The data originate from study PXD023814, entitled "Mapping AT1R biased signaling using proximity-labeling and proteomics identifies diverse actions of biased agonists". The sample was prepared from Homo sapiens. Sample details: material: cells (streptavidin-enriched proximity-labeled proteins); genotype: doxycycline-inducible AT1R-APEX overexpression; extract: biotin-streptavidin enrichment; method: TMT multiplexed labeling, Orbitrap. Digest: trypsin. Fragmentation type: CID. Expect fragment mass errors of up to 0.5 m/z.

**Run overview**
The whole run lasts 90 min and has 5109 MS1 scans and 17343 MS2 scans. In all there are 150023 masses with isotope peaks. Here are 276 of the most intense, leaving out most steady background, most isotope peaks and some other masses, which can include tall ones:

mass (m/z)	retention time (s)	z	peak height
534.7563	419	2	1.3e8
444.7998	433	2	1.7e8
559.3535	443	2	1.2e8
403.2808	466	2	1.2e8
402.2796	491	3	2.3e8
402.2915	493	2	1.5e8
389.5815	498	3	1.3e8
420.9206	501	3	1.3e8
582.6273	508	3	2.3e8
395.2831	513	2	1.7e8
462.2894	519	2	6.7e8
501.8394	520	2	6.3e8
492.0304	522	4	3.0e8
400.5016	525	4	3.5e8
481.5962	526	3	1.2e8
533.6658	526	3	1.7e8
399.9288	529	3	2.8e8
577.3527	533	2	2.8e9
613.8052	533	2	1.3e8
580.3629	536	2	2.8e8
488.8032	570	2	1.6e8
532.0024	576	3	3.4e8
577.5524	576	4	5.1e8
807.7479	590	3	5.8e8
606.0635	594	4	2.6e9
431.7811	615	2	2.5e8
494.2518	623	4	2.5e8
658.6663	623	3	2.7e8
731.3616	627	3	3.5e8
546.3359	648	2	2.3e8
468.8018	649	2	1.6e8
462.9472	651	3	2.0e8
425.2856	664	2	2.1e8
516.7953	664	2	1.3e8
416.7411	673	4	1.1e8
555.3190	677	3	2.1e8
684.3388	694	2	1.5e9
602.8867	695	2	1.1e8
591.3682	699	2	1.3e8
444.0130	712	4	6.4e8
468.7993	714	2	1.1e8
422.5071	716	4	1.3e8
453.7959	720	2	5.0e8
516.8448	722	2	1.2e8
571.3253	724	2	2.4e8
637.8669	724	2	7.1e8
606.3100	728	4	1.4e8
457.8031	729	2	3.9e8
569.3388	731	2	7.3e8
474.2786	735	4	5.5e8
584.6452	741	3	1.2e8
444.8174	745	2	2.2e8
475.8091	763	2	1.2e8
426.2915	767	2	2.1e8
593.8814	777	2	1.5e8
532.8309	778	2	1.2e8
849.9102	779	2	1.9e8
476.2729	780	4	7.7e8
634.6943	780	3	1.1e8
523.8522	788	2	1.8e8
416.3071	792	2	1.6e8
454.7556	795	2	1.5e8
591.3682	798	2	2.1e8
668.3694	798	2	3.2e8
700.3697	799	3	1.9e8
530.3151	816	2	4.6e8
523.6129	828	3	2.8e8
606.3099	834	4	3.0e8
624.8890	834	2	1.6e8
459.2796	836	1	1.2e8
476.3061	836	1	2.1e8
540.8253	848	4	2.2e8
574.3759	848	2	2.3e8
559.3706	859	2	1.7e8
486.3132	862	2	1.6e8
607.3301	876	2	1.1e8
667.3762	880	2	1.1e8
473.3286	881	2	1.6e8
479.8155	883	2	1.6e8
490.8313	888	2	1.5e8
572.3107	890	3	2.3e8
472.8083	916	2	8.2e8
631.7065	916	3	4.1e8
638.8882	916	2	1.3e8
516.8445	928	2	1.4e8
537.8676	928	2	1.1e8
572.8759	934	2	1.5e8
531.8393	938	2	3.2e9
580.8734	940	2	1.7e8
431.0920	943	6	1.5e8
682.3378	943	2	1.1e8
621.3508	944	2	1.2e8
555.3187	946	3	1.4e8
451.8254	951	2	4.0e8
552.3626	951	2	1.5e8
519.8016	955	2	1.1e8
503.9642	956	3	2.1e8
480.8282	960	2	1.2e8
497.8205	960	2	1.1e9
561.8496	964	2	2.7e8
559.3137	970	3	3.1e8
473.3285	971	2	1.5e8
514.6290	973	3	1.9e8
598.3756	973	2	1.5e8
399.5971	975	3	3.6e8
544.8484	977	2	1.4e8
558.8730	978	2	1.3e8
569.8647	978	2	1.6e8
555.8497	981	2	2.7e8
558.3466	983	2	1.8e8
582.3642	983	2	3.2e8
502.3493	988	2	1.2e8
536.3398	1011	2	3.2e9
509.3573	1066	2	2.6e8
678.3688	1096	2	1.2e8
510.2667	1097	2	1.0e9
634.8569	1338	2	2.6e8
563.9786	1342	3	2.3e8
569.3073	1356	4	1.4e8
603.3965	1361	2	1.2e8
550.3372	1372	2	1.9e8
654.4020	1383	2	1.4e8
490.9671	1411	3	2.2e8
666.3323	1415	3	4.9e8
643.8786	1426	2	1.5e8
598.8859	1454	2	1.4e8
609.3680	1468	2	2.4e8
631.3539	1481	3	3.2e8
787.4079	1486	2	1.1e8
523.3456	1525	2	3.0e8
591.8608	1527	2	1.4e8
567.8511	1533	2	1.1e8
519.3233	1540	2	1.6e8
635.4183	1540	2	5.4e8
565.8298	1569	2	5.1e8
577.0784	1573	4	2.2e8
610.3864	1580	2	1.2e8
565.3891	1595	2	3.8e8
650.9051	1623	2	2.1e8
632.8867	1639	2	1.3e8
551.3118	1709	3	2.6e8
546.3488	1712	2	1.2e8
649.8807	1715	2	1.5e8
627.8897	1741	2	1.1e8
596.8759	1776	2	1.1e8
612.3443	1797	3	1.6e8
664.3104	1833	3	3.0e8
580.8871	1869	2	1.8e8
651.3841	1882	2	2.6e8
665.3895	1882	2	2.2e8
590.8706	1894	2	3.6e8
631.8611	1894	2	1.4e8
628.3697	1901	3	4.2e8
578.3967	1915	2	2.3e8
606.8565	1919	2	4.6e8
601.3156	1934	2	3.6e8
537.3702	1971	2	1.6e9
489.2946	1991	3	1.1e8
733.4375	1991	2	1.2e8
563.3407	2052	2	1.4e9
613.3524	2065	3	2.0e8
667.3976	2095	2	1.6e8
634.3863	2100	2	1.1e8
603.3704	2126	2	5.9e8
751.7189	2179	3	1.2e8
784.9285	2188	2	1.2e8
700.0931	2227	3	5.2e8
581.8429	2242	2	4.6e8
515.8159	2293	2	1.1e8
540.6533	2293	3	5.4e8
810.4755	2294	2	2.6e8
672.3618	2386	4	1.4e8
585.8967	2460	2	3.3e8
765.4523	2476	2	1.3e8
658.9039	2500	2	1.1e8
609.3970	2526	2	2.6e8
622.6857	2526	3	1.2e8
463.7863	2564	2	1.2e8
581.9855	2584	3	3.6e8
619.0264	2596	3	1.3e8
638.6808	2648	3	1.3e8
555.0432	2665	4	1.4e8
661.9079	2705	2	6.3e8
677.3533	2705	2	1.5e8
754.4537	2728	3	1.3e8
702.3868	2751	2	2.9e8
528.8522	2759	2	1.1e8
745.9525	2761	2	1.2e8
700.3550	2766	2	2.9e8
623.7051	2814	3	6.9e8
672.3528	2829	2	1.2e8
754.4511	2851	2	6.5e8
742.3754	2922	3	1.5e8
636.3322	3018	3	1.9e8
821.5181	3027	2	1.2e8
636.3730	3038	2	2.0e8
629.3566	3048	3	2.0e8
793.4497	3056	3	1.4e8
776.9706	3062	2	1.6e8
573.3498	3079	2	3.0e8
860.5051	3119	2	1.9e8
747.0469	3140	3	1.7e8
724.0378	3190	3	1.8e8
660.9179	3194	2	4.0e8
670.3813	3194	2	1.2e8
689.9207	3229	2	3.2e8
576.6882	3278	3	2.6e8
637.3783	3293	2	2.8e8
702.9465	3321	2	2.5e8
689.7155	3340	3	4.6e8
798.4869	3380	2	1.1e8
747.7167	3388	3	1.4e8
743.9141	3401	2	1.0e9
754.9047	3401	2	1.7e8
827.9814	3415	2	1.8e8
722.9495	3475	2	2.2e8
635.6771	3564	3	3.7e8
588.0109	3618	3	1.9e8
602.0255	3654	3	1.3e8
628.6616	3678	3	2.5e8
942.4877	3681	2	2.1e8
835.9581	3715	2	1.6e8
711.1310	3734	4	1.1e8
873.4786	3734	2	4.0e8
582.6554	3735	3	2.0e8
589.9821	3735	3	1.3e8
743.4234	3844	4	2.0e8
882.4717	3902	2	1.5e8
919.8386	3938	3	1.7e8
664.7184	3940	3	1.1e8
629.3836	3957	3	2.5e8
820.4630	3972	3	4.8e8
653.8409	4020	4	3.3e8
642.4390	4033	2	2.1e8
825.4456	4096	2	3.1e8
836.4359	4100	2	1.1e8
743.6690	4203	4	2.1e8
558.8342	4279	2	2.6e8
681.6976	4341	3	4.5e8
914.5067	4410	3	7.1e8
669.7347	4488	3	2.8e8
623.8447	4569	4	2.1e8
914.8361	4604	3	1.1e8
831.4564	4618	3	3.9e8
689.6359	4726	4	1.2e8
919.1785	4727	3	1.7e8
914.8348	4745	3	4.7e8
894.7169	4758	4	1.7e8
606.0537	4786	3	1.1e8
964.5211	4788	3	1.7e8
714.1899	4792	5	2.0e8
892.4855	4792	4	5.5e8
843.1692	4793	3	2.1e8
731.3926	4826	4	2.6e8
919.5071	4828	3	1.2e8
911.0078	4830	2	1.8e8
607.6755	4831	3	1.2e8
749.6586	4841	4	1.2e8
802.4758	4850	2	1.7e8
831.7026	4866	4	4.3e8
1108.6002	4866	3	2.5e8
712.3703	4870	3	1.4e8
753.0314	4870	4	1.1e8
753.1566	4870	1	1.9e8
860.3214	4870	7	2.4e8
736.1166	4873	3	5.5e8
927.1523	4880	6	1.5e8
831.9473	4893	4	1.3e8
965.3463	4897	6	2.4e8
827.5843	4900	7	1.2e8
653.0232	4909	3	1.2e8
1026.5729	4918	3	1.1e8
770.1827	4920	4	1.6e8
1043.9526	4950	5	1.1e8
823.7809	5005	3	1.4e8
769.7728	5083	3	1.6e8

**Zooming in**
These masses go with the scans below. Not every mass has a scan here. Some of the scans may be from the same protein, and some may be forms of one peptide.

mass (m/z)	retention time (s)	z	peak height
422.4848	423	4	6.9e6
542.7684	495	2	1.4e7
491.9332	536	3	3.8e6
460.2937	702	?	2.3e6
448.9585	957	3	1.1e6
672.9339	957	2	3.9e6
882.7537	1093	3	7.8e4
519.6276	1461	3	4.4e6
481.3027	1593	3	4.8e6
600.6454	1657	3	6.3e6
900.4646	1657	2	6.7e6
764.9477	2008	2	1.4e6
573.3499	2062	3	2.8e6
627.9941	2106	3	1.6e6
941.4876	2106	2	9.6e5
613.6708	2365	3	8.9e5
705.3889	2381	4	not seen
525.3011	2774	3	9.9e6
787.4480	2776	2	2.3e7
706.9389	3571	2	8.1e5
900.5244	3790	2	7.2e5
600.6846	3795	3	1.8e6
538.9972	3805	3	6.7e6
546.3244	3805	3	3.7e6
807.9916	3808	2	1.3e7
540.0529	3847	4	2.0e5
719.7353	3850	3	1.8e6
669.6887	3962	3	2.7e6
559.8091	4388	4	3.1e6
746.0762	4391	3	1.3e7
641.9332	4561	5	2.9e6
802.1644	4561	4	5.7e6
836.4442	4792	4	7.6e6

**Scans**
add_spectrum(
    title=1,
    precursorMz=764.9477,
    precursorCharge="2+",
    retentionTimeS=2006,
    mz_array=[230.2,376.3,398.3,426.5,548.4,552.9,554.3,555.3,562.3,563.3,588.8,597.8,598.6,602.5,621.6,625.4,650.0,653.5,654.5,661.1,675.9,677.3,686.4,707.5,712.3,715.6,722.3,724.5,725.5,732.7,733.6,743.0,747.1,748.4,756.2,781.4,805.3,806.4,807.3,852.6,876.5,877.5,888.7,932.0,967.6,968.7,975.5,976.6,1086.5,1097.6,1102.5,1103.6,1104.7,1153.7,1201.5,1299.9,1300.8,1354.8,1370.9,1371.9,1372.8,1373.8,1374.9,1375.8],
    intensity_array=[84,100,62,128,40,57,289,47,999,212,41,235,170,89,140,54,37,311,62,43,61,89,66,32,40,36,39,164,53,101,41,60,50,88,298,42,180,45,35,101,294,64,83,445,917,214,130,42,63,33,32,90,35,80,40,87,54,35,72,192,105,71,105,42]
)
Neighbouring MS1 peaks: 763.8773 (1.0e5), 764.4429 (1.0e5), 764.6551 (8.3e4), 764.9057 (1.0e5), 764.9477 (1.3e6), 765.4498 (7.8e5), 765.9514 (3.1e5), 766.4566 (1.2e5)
Putative IDs:
#1 [+229.1629]-PVQVAGADWK[+229.1629] - 99%
Protein: Apoptosis-stimulating of p53 protein 1 (PPP1R13B, Q96KQ4)
Peak labels: y1 +K[+229.1629] 376.3, y2 +W 562.3, y3 +D 677.3, y4 +A 748.4, y5 +G 805.3, y6 +A 876.5, y7 +V 975.5, y8 +Q 1103.6, b2 +[+229.1629]-PV 426.5, b3 +Q 554.3, b4 +V 653.5, b5 +A 724.5, b6 +G 781.4, b7 +A 852.6, b8 +D 967.6, b9 +W 1153.7, y8-NH3 1086.5, b5-NH3 707.5, a2 398.3, a4 625.4, parent-H2O++ 756.2, b3 13C 555.3, y2 13C 563.3, b4 13C 654.5, b5 13C 725.5, y5 13C 806.4, y6 13C 877.5, b8 13C 968.7, y7 13C 976.6, y8 13C 1104.7

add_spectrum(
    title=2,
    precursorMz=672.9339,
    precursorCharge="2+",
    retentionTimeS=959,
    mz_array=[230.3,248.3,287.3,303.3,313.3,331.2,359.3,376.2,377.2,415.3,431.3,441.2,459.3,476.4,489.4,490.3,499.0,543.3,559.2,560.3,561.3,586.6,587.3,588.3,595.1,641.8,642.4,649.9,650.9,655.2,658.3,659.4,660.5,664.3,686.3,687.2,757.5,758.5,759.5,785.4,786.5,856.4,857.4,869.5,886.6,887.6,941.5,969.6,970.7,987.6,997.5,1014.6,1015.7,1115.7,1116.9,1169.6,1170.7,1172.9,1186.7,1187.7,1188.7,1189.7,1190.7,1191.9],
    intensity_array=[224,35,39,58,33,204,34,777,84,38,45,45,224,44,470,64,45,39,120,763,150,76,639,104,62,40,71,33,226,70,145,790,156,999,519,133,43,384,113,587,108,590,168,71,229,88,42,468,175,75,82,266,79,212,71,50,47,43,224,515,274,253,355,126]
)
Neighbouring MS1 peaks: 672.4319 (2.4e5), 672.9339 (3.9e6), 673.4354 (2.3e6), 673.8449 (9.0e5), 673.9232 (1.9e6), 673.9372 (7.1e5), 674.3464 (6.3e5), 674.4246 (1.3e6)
Putative IDs:
#1 [+229.1629]-TQQVVAIK[+229.1629] - 99%
Protein: Serine/threonine-protein kinase 26 (STK26, Q9P289)
Peak labels: y1 +K[+229.1629] 376.2, y2 +I 489.4, y3 +A 560.3, y4 +V 659.4, y5 +V 758.5, y6 +Q 886.6, y7 +Q 1014.6, b1 +[+229.1629]-T 331.2, b2 +Q 459.3, b3 +Q 587.3, b4 +V 686.3, b5 +V 785.4, b6 +A 856.4, b7 +I 969.6, y1-NH3 359.3, y3-NH3 543.3, y4-NH3 642.4, y6-NH3 869.5, b2-H2O 441.2, a1 303.3, a2 431.3, a3 559.2, a4 658.3, a5 757.5, a7 941.5, parent-H2O++ 664.3, y1 13C 377.2, y2 13C 490.3, y3 13C 561.3, b3 13C 588.3, y4 13C 660.5, b4 13C 687.2, y5 13C 759.5, b5 13C 786.5, b6 13C 857.4, y6 13C 887.6, b7 13C 970.7, y7 13C 1015.7

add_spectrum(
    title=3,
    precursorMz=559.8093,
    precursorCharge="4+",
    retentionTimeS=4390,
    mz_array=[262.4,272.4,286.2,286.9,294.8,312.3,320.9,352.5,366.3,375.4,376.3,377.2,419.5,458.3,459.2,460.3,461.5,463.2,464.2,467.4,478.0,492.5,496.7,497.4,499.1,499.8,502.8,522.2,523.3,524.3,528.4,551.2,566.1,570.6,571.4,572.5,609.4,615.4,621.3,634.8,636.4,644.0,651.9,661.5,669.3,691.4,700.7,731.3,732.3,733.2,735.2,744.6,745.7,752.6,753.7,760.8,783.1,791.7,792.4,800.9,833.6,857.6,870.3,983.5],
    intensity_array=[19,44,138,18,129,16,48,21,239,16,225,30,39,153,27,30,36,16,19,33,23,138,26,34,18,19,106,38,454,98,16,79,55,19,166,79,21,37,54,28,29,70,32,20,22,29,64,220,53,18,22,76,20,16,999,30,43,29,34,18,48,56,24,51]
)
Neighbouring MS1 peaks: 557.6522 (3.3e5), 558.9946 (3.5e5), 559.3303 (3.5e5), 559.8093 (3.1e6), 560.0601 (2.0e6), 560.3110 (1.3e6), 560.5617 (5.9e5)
Putative IDs:
#1 [+229.1629]-NNLC[+57.0215]PSGSNIISNLFK[+229.1629] - 99%
Protein: CD81 antigen (CD81, P60033)
Peak labels: y1 +K[+229.1629] 376.3, y2 +F 523.3, y3 +L 636.4, y10++ 661.5, y12++ +PS 753.7, y13++ +C[+57.0215] 833.6, b2 +[+229.1629]-NN 458.3, b3 +L 571.4, b3++ 286.2, b4 +C[+57.0215] 731.3, b4++ 366.3, b14++ 857.6, y1 13C 377.2, b2 13C 459.2, y2 13C 524.3, b3 13C 572.5, b4 13C 732.3

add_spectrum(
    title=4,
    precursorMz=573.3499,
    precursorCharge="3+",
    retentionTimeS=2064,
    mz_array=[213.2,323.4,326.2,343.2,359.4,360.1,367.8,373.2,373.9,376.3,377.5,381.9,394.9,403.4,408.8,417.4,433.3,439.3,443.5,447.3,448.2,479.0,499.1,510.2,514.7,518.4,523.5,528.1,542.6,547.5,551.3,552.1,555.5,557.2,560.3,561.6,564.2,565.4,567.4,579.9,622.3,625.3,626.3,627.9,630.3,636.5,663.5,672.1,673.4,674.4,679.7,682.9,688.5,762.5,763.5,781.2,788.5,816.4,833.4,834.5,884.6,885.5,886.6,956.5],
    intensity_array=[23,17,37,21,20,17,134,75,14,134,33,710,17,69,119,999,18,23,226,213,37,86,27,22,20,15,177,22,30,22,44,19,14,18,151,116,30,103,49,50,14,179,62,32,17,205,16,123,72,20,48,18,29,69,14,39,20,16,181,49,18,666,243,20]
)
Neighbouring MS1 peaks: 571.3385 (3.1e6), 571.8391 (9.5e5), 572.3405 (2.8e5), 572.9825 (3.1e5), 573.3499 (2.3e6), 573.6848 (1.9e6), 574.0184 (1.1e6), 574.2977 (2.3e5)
Putative IDs:
#1 [+229.1629]-LPANHAPDILAK[+229.1629] - 99%
Protein: Copper-transporting ATPase 2 (ATP7B, P35670)
Peak labels: y1 +K[+229.1629] 376.3, y2 +A 447.3, y3 +L 560.3, y4 +I 673.4, y6 +PD 885.5, y6++ 443.5, y7 +A 956.5, y7++ 479.0, y8++ +H 547.5, y11++ +PAN 688.5, b1 +[+229.1629]-L 343.2, b4 +PAN 625.3, b5 +H 762.5, b5++ 381.9, b6 +A 833.4, b6++ 417.4, b8++ +PD 523.5, b9++ +I 579.9, b10++ +L 636.5, b11++ +A 672.1, y2 13C 448.2, b4 13C 626.3, y4 13C 674.4, b5 13C 763.5, b6 13C 834.5, y6 13C 886.6

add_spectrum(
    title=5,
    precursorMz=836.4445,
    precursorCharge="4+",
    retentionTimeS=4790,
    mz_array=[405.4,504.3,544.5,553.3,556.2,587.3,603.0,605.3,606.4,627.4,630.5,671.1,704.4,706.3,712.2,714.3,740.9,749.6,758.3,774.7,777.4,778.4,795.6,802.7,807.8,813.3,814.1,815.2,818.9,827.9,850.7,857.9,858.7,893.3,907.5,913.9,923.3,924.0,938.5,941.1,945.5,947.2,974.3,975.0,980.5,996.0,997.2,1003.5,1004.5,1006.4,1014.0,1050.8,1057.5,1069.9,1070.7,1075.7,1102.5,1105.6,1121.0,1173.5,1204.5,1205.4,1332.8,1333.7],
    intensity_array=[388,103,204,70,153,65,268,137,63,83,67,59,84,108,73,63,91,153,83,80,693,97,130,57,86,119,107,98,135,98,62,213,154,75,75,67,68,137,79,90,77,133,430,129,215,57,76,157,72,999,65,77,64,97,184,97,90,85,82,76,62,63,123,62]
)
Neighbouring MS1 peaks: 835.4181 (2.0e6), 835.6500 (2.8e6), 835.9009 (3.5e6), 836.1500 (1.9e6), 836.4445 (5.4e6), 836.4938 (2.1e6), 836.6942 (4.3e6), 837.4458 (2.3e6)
Putative IDs:
#1 [+229.1629]-ESFLAPSSGVQPTLAMPNIAVGQNVTVTER - 99%
Protein: Desmoglein-2 (DSG2, Q14126)
Peak labels: y3 +TER 405.4, y4 +V 504.3, y5 +T 605.3, y6 +V 704.4, y9 +GQN 1003.5, y10 +V 1102.5, y11 +A 1173.5, y14++ +PNI 749.6, y16++ +AM 850.7, y19++ +PTL 1006.4, b4 706.3, b5 +A 777.4, b9 1105.6, b11 +VQ 1332.8, b15++ 857.9, y19-H2O++ 997.2, y5 13C 606.4, b5 13C 778.4, y9 13C 1004.5, b11 13C 1333.7

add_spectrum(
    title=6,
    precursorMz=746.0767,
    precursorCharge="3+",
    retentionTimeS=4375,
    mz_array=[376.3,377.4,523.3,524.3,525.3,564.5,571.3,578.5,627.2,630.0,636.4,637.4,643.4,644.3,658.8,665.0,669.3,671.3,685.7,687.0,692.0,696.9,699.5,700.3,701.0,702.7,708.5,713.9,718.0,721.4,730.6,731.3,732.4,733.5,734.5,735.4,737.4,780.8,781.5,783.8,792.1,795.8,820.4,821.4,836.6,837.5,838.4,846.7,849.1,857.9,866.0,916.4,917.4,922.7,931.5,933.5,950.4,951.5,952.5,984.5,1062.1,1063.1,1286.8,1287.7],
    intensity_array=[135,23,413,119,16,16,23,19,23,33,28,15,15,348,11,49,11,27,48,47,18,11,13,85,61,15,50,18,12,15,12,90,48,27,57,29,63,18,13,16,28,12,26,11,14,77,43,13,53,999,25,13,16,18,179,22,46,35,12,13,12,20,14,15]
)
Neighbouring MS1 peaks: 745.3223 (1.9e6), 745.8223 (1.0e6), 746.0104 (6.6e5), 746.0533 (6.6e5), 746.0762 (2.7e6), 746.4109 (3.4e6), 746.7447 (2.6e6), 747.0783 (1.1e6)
The same neutral mass as scan 3, in a different charge state and at about the same time. Recurring here: scan 3's b3, b4, b14++, y1, y2 and y3.
Putative IDs:
#1 [+229.1629]-NNLC[+57.0215]PSGSNIISNLFK[+229.1629] - 90%
Protein: CD81 antigen (CD81, P60033)
Peak labels: y1 +K[+229.1629] 376.3, y2 +F 523.3, y3 +L 636.4, y5 +SN 837.5, y6 +I 950.4, b3 +[+229.1629]-NNL 571.3, b4 +C[+57.0215] 731.3, b10++ 644.3, b11++ +I 700.3, b14++ +SNL 857.9, y5-NH3 820.4, y6-NH3 933.5, y1 13C 377.4, y2 13C 524.3, y3 13C 637.4, y5-NH3 13C 821.4, y5 13C 838.4, y6 13C 951.5

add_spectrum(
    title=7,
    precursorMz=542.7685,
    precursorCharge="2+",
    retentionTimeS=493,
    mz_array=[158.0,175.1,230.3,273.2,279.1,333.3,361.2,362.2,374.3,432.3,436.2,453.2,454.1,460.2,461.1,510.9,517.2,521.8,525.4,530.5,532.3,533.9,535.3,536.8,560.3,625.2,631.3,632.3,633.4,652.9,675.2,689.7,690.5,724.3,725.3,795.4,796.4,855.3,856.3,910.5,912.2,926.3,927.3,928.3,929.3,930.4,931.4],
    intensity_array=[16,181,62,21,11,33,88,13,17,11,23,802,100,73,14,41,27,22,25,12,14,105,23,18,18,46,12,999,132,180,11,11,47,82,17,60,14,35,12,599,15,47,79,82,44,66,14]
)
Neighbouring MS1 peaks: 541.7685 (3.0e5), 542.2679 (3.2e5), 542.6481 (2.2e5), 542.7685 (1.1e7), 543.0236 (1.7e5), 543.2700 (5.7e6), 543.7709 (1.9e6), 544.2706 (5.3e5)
Putative IDs:
#1 [+229.1629]-MVGDYDR - 99%
Protein: Occludin (OCLN, Q16625)
Peak labels: y1 +R 175.1, y3 +YD 453.2, y5 +GD 625.2, y6 +V 724.3, b1 +[+229.1629]-M 361.2, b2 +V 460.2, b3 +G 517.2, b4 +D 632.3, b5 +Y 795.4, b6 +D 910.5, y3-NH3 436.2, a1 333.3, parent-H2O++ 533.9, b1 13C 362.2, y3 13C 454.1, b2 13C 461.1, b4 13C 633.4, y6 13C 725.3, b5 13C 796.4

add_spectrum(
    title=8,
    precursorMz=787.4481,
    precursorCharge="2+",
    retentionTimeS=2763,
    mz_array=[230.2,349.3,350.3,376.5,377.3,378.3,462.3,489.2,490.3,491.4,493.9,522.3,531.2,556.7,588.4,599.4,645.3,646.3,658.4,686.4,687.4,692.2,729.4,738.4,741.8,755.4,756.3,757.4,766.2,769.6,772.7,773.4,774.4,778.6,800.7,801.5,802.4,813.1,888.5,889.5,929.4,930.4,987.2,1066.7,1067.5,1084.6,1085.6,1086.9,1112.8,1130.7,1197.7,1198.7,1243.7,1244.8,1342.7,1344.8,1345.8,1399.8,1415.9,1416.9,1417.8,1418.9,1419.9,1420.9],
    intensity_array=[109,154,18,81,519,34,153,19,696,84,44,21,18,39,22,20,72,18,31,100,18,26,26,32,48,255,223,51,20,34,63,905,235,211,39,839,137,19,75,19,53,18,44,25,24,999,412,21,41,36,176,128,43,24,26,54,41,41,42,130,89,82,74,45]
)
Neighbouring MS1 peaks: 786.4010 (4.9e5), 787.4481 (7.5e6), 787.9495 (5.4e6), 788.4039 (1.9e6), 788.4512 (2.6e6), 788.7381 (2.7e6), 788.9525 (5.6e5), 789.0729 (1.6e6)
Putative IDs:
#1 [+229.1629]-FLPVDQGGSLVGR - 99%
Protein: Desmoglein-2 (DSG2, Q14126)
Peak labels: y5 531.2, y6 +G 588.4, y7 +G 645.3, y8 +Q 773.4, y9 +D 888.5, y11 +PV 1084.6, y12 +L 1197.7, y12++ 599.4, b1 +[+229.1629]-F 377.3, b2 +L 490.3, b4 +PV 686.4, b5 +D 801.5, b9 1130.7, b10 +L 1243.7, b11 +V 1342.7, b12 +G 1399.8, y8-H2O 755.4, y11-H2O 1066.7, a1 349.3, a2 462.3, a4 658.4, parent-H2O++ 778.6, b1 13C 378.3, b2 13C 491.4, y7 13C 646.3, b4 13C 687.4, y8 13C 774.4, b5 13C 802.4, y9 13C 889.5, y11 13C 1085.6, y12 13C 1198.7, b10 13C 1244.8

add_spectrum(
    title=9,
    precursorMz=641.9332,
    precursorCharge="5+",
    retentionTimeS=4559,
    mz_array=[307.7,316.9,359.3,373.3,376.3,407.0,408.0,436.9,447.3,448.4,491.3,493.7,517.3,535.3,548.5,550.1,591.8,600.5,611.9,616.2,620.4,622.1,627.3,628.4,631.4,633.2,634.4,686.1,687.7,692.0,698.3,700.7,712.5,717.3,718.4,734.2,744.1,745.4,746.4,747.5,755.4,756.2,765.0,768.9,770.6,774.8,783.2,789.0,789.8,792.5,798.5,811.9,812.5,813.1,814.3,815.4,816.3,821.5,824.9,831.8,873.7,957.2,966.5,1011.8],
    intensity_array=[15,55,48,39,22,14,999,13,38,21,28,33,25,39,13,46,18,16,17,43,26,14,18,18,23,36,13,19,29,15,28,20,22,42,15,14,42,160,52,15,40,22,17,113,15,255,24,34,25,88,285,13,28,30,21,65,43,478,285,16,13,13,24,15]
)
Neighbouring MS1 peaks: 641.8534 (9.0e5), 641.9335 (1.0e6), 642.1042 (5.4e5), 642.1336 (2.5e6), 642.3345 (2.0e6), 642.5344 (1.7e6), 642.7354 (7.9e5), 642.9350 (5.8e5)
Putative IDs:
#1 [+229.1629]-GFTPIPGTIEMLHPWNNEGAPPEDK[+229.1629] - 90%
Protein: Desmoglein-2 (DSG2, Q14126)
Peak labels: y1 +K[+229.1629] 376.3, y2 +D 491.3, y3 +E 620.4, y4 +P 717.3, y5++ +P 408.0, y20+++ 821.5, b3 +[+229.1629]-GFT 535.3, b5 +PI 745.4, b13++ 812.5, b3-H2O 517.3, y4 13C 718.4, b5 13C 746.4

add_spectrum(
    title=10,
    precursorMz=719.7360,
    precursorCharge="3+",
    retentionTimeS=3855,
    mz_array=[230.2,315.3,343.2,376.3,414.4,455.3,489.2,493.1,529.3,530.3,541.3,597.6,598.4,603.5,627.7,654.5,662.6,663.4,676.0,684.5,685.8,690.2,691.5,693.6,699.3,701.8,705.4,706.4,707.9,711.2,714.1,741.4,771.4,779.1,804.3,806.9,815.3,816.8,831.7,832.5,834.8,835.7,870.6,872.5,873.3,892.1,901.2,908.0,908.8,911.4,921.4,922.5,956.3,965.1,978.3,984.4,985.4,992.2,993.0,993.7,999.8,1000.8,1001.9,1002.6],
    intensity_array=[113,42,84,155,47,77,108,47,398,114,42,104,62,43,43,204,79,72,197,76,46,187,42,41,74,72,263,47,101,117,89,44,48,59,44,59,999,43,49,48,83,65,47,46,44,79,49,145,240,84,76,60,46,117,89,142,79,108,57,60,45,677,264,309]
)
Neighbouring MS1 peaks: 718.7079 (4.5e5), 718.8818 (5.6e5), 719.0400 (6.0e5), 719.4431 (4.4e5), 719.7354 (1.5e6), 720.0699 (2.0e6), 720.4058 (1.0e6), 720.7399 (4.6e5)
Putative IDs:
#1 [+229.1629]-LADFGVAGQLTDTQIK[+229.1629] with a sodium ion in place of a proton (+21.982 Da); the site is not settled - 90%
Protein: Serine/threonine-protein kinase 26 (STK26, Q9P289) (or a close relative)
Peak labels: y1 +K[+229.1629] 376.3, y2 +I 489.2, y10++ 663.4, y12++ +GV 741.4, y13++ +F 815.3, y14++ +D 872.5, y15++ +A 908.0, b1 +[+229.1629]-L 343.2, b2 +A 414.4, b3 +D 529.3, b14++ 834.8, y10-H2O++ 654.5, a1 315.3, a5 705.4, b3 13C 530.3

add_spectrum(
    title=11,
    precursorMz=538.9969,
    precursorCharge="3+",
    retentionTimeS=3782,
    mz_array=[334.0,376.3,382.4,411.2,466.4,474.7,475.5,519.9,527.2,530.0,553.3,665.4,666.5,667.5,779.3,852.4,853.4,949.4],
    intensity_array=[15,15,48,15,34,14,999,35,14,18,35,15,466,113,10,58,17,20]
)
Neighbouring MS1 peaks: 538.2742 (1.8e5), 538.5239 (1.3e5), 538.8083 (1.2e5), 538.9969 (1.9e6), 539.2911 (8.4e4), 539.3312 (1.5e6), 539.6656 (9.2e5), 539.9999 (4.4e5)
Putative IDs:
#1 [+229.1629]-LPLLPPESPGPLR - 90%
Protein: Protein scribble homolog (SCRIB, Q14160)
Peak labels: y8 852.4, y9++ +P 475.5, b3 +[+229.1629]-LPL 553.3, b4 +L 666.5, b5++ +P 382.4, y9-H2O++ 466.4, b4 13C 667.5, y8 13C 853.4

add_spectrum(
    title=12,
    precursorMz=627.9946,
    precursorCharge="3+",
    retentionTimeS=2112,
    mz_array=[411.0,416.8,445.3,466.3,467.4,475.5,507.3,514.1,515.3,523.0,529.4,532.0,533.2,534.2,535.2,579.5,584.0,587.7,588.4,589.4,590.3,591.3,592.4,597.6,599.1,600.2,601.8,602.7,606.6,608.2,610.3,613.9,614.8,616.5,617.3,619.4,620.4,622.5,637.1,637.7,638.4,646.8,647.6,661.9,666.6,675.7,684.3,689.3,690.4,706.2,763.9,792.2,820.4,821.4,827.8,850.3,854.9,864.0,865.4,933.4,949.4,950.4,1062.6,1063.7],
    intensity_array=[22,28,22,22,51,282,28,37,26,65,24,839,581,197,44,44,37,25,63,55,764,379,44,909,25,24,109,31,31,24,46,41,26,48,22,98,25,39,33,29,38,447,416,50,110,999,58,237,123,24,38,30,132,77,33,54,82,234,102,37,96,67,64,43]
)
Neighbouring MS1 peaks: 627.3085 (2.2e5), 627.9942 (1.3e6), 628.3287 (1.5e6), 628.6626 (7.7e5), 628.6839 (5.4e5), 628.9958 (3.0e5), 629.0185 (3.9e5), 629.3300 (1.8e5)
Putative IDs:
#1 [+229.1629]-GTGSSSSGVLMVGPNFR - 99%
Protein: Casein kinase I isoform gamma-3 (CSNK1G3, Q9Y6M4)
Peak labels: y4 533.2, y5 +G 590.3, y6 +V 689.3, y7 +M 820.4, y8 +L 933.4, b3 +[+229.1629]-GTG 445.3, b5 +SS 619.4, b6 +S 706.2, b8 +SG 850.3, b9 +V 949.4, b9++ 475.5, b10 +L 1062.6, b10++ 532.0, b11++ +M 597.6, b12++ +V 646.8, y13++ or b13++ 675.7, y4 13C 534.2, y5 13C 591.3, b5 13C 620.4, y6 13C 690.4, y7 13C 821.4, b9 13C 950.4, b10 13C 1063.7

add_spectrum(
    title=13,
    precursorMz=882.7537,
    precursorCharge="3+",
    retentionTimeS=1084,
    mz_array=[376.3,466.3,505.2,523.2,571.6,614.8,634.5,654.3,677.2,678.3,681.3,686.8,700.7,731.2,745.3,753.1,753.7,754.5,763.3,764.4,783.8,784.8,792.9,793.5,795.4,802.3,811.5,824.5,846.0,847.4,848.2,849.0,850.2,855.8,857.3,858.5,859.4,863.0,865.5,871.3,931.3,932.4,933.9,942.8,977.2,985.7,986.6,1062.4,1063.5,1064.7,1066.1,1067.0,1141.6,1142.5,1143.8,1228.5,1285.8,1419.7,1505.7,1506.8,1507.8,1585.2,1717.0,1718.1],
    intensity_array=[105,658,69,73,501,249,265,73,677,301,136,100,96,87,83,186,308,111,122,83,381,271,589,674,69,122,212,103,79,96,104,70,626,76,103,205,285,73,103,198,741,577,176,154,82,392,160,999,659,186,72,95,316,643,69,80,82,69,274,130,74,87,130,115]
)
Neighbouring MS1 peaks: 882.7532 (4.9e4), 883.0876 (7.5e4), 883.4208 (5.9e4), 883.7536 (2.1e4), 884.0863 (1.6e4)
Putative IDs:
#1 [+229.1629]-SEAC[+57.0215]PC[+57.0215]QPDSGSPLPAEEEK[+229.1629] - 99%
Protein: Protein scribble homolog (SCRIB, Q14160)
Peak labels: y1 +K[+229.1629] 376.3, y2 +E 505.2, y4 +EE 763.3, y6 +PA 931.3, y6++ 466.3, y8 +PL 1141.6, y8++ 571.6, y9 +S 1228.5, y9++ 614.8, y10 +G 1285.8, y11++ +S 686.8, y13++ +PD 792.9, y14++ +Q 857.3, y16++ +PC[+57.0215] 985.7, b4 677.2, b7 +PC[+57.0215]Q 1062.4, b10++ +PDS 681.3, b12 +GS 1505.7, b12++ 753.7, b13++ +P 802.3, b14++ +L 858.5, b16++ +PA 942.8, y4-H2O 745.3, b11-H2O++ 700.7, y3 or y10-H2O++ 634.5, b4 13C 678.3, b7 13C 1063.5, b12 13C 1506.8

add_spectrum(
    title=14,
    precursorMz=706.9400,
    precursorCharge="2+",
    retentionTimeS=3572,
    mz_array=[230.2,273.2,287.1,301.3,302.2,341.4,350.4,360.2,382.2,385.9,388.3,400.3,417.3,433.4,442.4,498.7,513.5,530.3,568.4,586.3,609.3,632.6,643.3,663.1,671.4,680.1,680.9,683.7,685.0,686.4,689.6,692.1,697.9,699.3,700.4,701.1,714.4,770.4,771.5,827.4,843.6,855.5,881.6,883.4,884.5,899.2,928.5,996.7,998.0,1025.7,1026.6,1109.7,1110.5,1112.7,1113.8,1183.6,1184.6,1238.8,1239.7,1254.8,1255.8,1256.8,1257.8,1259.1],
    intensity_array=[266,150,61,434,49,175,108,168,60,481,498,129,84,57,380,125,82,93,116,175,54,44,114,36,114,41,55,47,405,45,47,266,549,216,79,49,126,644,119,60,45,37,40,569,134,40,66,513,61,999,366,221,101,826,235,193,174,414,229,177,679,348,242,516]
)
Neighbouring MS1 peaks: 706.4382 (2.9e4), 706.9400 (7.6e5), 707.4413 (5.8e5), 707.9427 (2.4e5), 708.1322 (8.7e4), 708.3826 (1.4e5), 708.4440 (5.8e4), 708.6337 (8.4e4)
Putative IDs:
#1 [+229.1629]-ASPTIALLLER - 99%
Protein: Protein scribble homolog (SCRIB, Q14160)
Peak labels: y3 +LER 417.3, y4 +L 530.3, y5 +L 643.3, y6 +A 714.4, y7 +I 827.4, y8 +T 928.5, y9 +P 1025.7, y9++ 513.5, y10 +S 1112.7, b1 +[+229.1629]-A 301.3, b2 +S 388.3, b4 +PT 586.3, b6 +IA 770.4, b7 +L 883.4, b8 +L 996.7, b9 +L 1109.7, b10 +E 1238.8, y2-NH3 287.1, y3-NH3 400.3, b4-H2O 568.4, a1 273.2, a2 360.2, a7 855.5, parent-H2O++ 697.9, b6 13C 771.5, b7 13C 884.5, y9 13C 1026.6, b9 13C 1110.5, y10 13C 1113.8, b10 13C 1239.7

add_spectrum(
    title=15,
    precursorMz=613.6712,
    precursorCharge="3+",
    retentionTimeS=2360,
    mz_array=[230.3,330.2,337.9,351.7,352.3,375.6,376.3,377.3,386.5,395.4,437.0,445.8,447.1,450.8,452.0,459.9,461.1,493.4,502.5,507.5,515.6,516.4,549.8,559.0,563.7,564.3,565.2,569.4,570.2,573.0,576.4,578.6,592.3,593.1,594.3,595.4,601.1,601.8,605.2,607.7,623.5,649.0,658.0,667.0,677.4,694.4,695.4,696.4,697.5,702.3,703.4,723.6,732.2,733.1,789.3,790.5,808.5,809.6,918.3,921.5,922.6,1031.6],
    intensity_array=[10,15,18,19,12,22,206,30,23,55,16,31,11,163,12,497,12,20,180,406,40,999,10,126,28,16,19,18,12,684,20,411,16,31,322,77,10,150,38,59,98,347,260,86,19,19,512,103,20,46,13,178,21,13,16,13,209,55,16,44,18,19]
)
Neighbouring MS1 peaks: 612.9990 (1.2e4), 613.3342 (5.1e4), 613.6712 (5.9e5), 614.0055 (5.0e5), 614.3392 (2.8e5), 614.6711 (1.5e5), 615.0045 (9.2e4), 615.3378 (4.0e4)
Putative IDs:
#1 [+229.1629]-MFGHSEIITSMK[+229.1629] - 99%
Protein: WD repeat-containing protein 62 (WDR62, O43379)
Peak labels: y1 +K[+229.1629] 376.3, y3 +SM 594.3, y4 +T 695.4, y5 +I 808.5, y6 +I 921.5, b4 702.3, b5++ +S 395.4, b6++ +E 459.9, b7++ +I 516.4, b8++ +I 573.0, b9++ +T 623.5, b10++ +S 667.0, b11++ +M 732.2, b6-H2O++ 450.8, b8-H2O++ 563.7, b11-H2O++ 723.6, b7-H2O++ or y2 507.5, b10-H2O++ or y10-NH3++ 658.0, parent-H2O+++ 607.7, y1 13C 377.3, y3 13C 595.4, y4 13C 696.4, b4 13C 703.4, y5 13C 809.6, y6 13C 922.6

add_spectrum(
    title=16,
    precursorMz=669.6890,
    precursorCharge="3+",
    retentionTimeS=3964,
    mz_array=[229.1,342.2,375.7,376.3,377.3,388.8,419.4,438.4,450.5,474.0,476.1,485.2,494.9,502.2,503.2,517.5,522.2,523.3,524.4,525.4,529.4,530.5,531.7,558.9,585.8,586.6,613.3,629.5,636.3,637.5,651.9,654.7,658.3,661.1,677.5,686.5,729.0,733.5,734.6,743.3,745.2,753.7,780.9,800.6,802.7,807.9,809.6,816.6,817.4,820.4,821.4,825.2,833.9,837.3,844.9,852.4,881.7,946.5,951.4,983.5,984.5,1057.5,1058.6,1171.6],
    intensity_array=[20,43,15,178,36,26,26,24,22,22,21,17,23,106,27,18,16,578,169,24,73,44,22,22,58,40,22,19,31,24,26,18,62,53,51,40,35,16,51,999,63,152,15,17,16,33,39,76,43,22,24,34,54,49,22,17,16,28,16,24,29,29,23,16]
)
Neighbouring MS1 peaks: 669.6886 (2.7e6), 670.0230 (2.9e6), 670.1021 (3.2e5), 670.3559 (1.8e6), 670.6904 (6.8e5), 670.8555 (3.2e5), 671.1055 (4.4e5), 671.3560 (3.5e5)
Against scan 3, this peptide measures about 229.16 Da lighter. Recurring here: scan 3's y1, y2, y3 and y12++. Shifted by that mass: scan 3's b2 to 229.1, b3 to 342.2, b4 to 502.2.
Putative IDs:
#1 NNLC[+57.0215]PSGSNIISNLFK[+229.1629] - 99%
Protein: CD81 antigen (CD81, P60033)
Peak labels: y1 +K[+229.1629] 376.3, y2 +F 523.3, y3 +L 636.3, y12++ 753.7, b2 +NN 229.1, b3 +L 342.2, b4 +C[+57.0215] 502.2, b10 1057.5, b10++ 529.4, b11++ +I 585.8, b15++ 816.6, b7 or b14++ 743.3, y1 13C 377.3, b4 13C 503.2, y2 13C 524.4, b10 13C 1058.6

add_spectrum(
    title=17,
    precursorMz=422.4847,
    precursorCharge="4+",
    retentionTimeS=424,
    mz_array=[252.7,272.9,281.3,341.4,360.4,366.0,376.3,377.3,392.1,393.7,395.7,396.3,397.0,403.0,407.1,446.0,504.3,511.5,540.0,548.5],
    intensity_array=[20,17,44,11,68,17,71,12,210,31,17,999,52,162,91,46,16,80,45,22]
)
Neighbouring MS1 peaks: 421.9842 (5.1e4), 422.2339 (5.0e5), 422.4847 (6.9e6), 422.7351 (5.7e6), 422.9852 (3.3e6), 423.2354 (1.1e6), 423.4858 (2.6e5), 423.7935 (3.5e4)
Putative IDs: no reliable match

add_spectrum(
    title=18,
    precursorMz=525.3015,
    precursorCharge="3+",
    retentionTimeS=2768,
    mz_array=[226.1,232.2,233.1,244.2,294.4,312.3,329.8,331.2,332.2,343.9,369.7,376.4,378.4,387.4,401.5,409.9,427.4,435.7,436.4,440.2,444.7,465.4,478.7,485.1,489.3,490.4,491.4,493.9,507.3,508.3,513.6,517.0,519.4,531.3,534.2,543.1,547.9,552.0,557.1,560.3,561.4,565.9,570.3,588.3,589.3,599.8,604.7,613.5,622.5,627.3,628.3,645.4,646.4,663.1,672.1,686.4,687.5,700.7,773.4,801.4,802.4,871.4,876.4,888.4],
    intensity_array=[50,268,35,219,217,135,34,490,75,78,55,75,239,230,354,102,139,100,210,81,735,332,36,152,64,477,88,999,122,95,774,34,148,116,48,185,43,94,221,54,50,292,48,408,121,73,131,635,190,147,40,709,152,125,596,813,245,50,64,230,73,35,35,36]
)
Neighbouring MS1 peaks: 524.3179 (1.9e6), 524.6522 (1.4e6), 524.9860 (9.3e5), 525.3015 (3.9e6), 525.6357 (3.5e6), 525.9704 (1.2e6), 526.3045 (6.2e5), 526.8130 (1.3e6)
The same neutral mass as scan 8, at another charge and at about the same time. Recurring here: that scan's b2, b4, b5, y5, y6, y7, y8 and y9.
Putative IDs:
#1 [+229.1629]-FLPVDQGGSLVGR - 99%
Protein: Desmoglein-2 (DSG2, Q14126)
Peak labels: y2 +GR 232.2, y3 +V 331.2, y5 +SL 531.3, y6 +G 588.3, y7 +G 645.4, y8 +Q 773.4, y8++ 387.4, y9 +D 888.4, y9++ 444.7, y11++ +PV 543.1, b2 +[+229.1629]-FL 490.4, b4 +PV 686.4, b5 +D 801.4, b6++ +Q 465.4, b7++ +G 493.9, b9++ +GS 565.9, b10++ +L 622.5, b11++ +V 672.1, b12++ +G 700.7, b8-H2O++ 513.6, b9-H2O++ 557.1, b10-H2O++ 613.5, b11-H2O++ 663.1, parent-H2O+++ 519.4, b2 13C 491.4, y6 13C 589.3, y7 13C 646.4, b4 13C 687.5, b5 13C 802.4

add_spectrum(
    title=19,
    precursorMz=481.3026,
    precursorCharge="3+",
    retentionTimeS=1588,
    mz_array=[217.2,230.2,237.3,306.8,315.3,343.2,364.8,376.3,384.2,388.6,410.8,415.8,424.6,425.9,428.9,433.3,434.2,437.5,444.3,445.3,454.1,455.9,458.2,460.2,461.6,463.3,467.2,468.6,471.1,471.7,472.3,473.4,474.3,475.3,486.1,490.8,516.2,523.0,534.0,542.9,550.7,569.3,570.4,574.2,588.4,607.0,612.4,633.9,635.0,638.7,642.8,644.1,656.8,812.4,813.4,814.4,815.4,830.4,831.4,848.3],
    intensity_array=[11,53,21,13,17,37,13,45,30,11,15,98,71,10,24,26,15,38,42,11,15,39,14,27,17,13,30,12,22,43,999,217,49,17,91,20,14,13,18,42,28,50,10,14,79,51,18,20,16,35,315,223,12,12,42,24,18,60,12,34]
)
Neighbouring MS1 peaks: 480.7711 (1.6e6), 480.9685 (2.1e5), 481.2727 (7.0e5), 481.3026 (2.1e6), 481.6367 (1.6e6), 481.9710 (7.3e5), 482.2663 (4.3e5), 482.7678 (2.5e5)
Putative IDs:
#1 [+229.1629]-LEPPFRPK[+229.1629] - 99%
Protein: Protein kinase C delta type (PRKCD, Q05655)
Peak labels: y1 +K[+229.1629] 376.3, y2 +P 473.4, y5++ +PFR 437.5, y6++ +P 486.1, b1 +[+229.1629]-L 343.2, b2 +E 472.3, b3 +P 569.3, b5 +PF 813.4, a2 444.3, y2 13C 474.3, b3 13C 570.4, b5 13C 814.4

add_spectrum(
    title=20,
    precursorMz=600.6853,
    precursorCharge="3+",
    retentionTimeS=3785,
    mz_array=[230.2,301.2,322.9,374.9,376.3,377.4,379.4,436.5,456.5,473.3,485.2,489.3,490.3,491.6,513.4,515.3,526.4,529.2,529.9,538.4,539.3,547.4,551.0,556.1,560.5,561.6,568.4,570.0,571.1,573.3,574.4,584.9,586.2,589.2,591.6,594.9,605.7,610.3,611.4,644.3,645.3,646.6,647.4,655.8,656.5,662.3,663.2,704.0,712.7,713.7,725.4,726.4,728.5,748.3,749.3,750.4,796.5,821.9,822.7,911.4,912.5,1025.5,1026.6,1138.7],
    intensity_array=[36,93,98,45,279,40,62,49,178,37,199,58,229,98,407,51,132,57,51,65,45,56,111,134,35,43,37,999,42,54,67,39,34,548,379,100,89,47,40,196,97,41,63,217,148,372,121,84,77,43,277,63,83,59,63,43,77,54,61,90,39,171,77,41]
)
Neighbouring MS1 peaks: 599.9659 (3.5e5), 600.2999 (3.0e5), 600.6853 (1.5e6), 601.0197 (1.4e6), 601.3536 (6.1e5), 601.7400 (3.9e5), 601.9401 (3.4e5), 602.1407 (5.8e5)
Putative IDs:
#1 [+229.1629]-GIDPIWNIATNK[+229.1629] - 99%
Protein: V-type proton ATPase 116 kDa subunit a 1 (ATP6V0A1, Q93050)
Peak labels: y1 +K[+229.1629] 376.3, y2 +N 490.3, y3 +T 591.6, y4 +A 662.3, y7++ +WNI 538.4, b3 +[+229.1629]-GID 515.3, b5 +PI 725.4, b6 +W 911.4, b6++ 456.5, b7 +N 1025.5, b7++ 513.4, b8 +I 1138.7, b8++ 570.0, b9++ +A 605.7, b10++ +T 655.8, y2-NH3 473.3, y3-H2O 573.3, y4-H2O 644.3, b11-H2O++ 704.0, y1 13C 377.4, y4-H2O 13C 645.3, y4 13C 663.2, b5 13C 726.4, b6 13C 912.5, b7 13C 1026.6

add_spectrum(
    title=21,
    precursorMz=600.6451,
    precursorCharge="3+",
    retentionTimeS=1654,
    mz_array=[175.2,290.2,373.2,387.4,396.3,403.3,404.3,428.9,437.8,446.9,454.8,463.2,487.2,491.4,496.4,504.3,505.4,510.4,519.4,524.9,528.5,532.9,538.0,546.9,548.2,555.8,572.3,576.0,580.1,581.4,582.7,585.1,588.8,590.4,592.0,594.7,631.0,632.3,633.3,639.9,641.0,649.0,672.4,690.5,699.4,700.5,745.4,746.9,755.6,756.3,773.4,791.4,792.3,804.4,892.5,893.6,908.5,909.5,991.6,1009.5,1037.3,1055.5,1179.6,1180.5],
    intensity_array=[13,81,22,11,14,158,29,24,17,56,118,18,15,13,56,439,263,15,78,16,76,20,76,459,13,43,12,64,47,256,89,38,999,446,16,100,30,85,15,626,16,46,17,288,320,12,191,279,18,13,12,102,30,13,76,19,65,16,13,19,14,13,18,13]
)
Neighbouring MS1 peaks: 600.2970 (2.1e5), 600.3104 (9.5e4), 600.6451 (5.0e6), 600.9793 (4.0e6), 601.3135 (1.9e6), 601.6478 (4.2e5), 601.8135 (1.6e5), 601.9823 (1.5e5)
Putative IDs:
#1 [+229.1629]-DTGEIYTTSVTLDR - 99%
Protein: Desmoglein-2 (DSG2, Q14126)
Peak labels: y2 +DR 290.2, y3 +L 403.3, y4 +T 504.3, y7 +TSV 791.4, y8 +T 892.5, y8++ 446.9, y9 +Y 1055.5, y9++ 528.5, y10++ +I 585.1, b4 632.3, b5 +I 745.4, b5++ 373.2, b6 +Y 908.5, b6++ 454.8, b7 +T 1009.5, b8++ +T 555.8, b10++ +SV 649.0, b11++ +T 699.4, y9-H2O++ 519.4, y10-H2O++ 576.0, b7-H2O++ 496.4, b8-H2O++ 546.9, b9-H2O++ 590.4, b10-H2O++ 639.9, b12-H2O++ 746.9, y6 or b11-H2O++ 690.5, parent-H2O+++ 594.7, y3 13C 404.3, b4 13C 633.3, y7 13C 792.3, y8 13C 893.6, b6 13C 909.5

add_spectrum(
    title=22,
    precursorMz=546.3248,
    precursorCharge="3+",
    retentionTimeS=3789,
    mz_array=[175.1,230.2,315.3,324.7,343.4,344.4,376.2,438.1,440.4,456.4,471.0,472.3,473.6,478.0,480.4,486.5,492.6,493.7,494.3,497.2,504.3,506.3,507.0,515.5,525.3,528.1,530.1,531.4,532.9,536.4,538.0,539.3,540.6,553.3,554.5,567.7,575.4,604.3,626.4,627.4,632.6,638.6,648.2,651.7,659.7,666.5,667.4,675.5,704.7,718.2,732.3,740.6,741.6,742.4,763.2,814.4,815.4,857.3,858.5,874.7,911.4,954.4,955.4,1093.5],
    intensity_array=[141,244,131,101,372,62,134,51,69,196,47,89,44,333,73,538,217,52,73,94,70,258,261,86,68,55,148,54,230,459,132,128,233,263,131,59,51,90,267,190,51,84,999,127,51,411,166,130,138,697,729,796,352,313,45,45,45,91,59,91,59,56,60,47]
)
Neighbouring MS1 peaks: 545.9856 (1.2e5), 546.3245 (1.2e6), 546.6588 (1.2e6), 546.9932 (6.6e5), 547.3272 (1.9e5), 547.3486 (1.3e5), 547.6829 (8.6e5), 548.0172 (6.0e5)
Compared with scan 11, the neutral mass is about 21.98 Da heavier. The peaks in common include scan 11's b3 and b4. Shifted by that mass, divided by the ion's charge: scan 11's y9++ to 486.5.
Putative IDs:
#1 [+229.1629]-LPLLPPESPGPLR, carrying a sodium ion in place of a proton (+21.982 Da) at an undetermined site - 90%
Protein: Protein scribble homolog (SCRIB, Q14160)
Peak labels: y1 +R 175.1, y5 539.3, y6 +S 626.4, y9++ +PPE[+21.9819] 486.5, y12++ +PLL 648.2, b1 +[+229.1629]-L 343.4, b2 +P 440.4, b3 +L 553.3, b4 +L 666.5, b7++ +PPE[+21.9819] 506.3, b11++ 675.5, b12++ +L 732.3, b7-H2O++ 497.2, a1 315.3, a3 525.3, parent-H2O+++ 540.6, b4 13C 667.4

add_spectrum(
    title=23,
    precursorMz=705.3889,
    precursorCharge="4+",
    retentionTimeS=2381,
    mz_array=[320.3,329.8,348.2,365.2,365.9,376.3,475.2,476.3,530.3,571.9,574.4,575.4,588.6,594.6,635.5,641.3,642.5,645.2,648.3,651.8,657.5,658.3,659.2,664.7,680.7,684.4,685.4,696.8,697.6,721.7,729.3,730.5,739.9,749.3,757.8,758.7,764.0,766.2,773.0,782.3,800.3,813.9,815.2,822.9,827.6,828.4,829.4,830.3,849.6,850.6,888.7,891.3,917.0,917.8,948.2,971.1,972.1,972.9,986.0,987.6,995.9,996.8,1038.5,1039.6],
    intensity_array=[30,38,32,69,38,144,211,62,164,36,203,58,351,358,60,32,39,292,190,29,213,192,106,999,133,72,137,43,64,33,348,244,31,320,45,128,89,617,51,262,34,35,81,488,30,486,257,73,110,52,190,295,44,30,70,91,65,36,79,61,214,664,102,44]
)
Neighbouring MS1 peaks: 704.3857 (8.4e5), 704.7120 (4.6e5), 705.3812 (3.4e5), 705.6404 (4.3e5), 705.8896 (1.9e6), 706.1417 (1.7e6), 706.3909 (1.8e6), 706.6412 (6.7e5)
Putative IDs:
#1 [+229.1629]-NADQAVPLHLAC[+57.0215]QQGHFQVVK[+229.1629] - 90%
Protein: Ankyrin repeat domain-containing protein 27 (ANKRD27, Q96NW4)
Peak labels: y1 +K[+229.1629] 376.3, y2 +V 475.2, y3 +V 574.4, y5 +FQ 849.6, y11++ 766.2, y12++ +L 822.9, y13++ +H 891.3, y13+++ 594.6, y15++ +PL 995.9, y15+++ 664.7, y18+++ +QAV 764.0, b3 +[+229.1629]-NAD 530.3, b5 +QA 729.3, b6 +V 828.4, b8 +PL 1038.5, b9++ +H 588.6, b10++ +L 645.2, b11++ +A 680.7, b14++ +C[+57.0215]QQ 888.7, b15++ +G 917.0, b16+++ +H 657.5, b18+++ +FQ 749.3, b19+++ +V 782.3, y4-H2O 684.4, y4-NH3 685.4, b4-NH3 641.3, b20+++ or b13-H2O++ 815.2, y2 13C 476.3, y3 13C 575.4, b6 13C 829.4, y5 13C 850.6, b8 13C 1039.6

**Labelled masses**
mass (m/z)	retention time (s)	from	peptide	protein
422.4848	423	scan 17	unknown	-
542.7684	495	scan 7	[+229.1629]-MVGDYDR	OCLN
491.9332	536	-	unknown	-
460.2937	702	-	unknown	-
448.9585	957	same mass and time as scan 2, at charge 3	[+229.1629]-TQQVVAIK[+229.1629]	STK26
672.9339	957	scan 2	[+229.1629]-TQQVVAIK[+229.1629]	STK26
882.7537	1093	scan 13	[+229.1629]-SEAC[+57.0215]PC[+57.0215]QPDSGSPLPAEEEK[+229.1629]	SCRIB
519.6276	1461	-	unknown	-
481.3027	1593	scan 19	[+229.1629]-LEPPFRPK[+229.1629]	PRKCD
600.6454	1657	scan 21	[+229.1629]-DTGEIYTTSVTLDR	DSG2
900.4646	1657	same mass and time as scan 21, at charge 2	[+229.1629]-DTGEIYTTSVTLDR	DSG2
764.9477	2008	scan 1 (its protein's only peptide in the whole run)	[+229.1629]-PVQVAGADWK[+229.1629]	PPP1R13B (rests on one peptide)
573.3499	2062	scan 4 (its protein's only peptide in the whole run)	[+229.1629]-LPANHAPDILAK[+229.1629]	ATP7B (rests on one peptide)
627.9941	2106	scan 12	[+229.1629]-GTGSSSSGVLMVGPNFR	CSNK1G3
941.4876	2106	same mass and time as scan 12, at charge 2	[+229.1629]-GTGSSSSGVLMVGPNFR	CSNK1G3
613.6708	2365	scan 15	[+229.1629]-MFGHSEIITSMK[+229.1629]	WDR62
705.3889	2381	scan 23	[+229.1629]-NADQAVPLHLAC[+57.0215]QQGHFQVVK[+229.1629]	ANKRD27
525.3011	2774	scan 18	[+229.1629]-FLPVDQGGSLVGR	DSG2
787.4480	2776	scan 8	[+229.1629]-FLPVDQGGSLVGR	DSG2
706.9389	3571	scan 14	[+229.1629]-ASPTIALLLER	SCRIB
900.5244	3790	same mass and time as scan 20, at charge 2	[+229.1629]-GIDPIWNIATNK[+229.1629]	ATP6V0A1
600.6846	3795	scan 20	[+229.1629]-GIDPIWNIATNK[+229.1629]	ATP6V0A1
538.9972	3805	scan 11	[+229.1629]-LPLLPPESPGPLR	SCRIB
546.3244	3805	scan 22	[+229.1629]-LPLLPPESPGPLR with a sodium ion in place of a proton (+21.982 Da) (unlocalised)	SCRIB
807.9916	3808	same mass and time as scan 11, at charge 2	[+229.1629]-LPLLPPESPGPLR	SCRIB
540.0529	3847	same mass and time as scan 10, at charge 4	[+229.1629]-LADFGVAGQLTDTQIK[+229.1629] + a sodium ion in place of a proton (+21.982 Da) (site open)	STK26 (or a close relative)
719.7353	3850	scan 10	[+229.1629]-LADFGVAGQLTDTQIK[+229.1629] with a sodium ion in place of a proton (+21.982 Da) (unlocalised)	STK26 (or a close relative)
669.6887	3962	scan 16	NNLC[+57.0215]PSGSNIISNLFK[+229.1629]	CD81
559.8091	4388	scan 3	[+229.1629]-NNLC[+57.0215]PSGSNIISNLFK[+229.1629]	CD81
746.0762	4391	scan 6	[+229.1629]-NNLC[+57.0215]PSGSNIISNLFK[+229.1629]	CD81
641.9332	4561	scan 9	[+229.1629]-GFTPIPGTIEMLHPWNNEGAPPEDK[+229.1629]	DSG2
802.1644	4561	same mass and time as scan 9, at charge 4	[+229.1629]-GFTPIPGTIEMLHPWNNEGAPPEDK[+229.1629]	DSG2
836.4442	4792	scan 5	[+229.1629]-ESFLAPSSGVQPTLAMPNIAVGQNVTVTER	DSG2

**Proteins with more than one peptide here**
- Scans 2 and 10: 2 peptides of Serine/threonine-protein kinase 26 (STK26, Q9P289). These scans cover residues 46-53 and 160-175 of its 416 residues. 1 of the peptides could also come from a close relative.
- Scans 5, 8, 9, 18 and 21: 4 peptides of Desmoglein-2 (DSG2, Q14126). These scans cover residues 216-229, 643-667, 672-684 and 1020-1049 of its 1118 residues.
- Scans 11, 13, 14 and 22: 3 peptides of Protein scribble homolog (SCRIB, Q14160). These scans cover residues 493-512, 846-858 and 938-948 of its 1655 residues.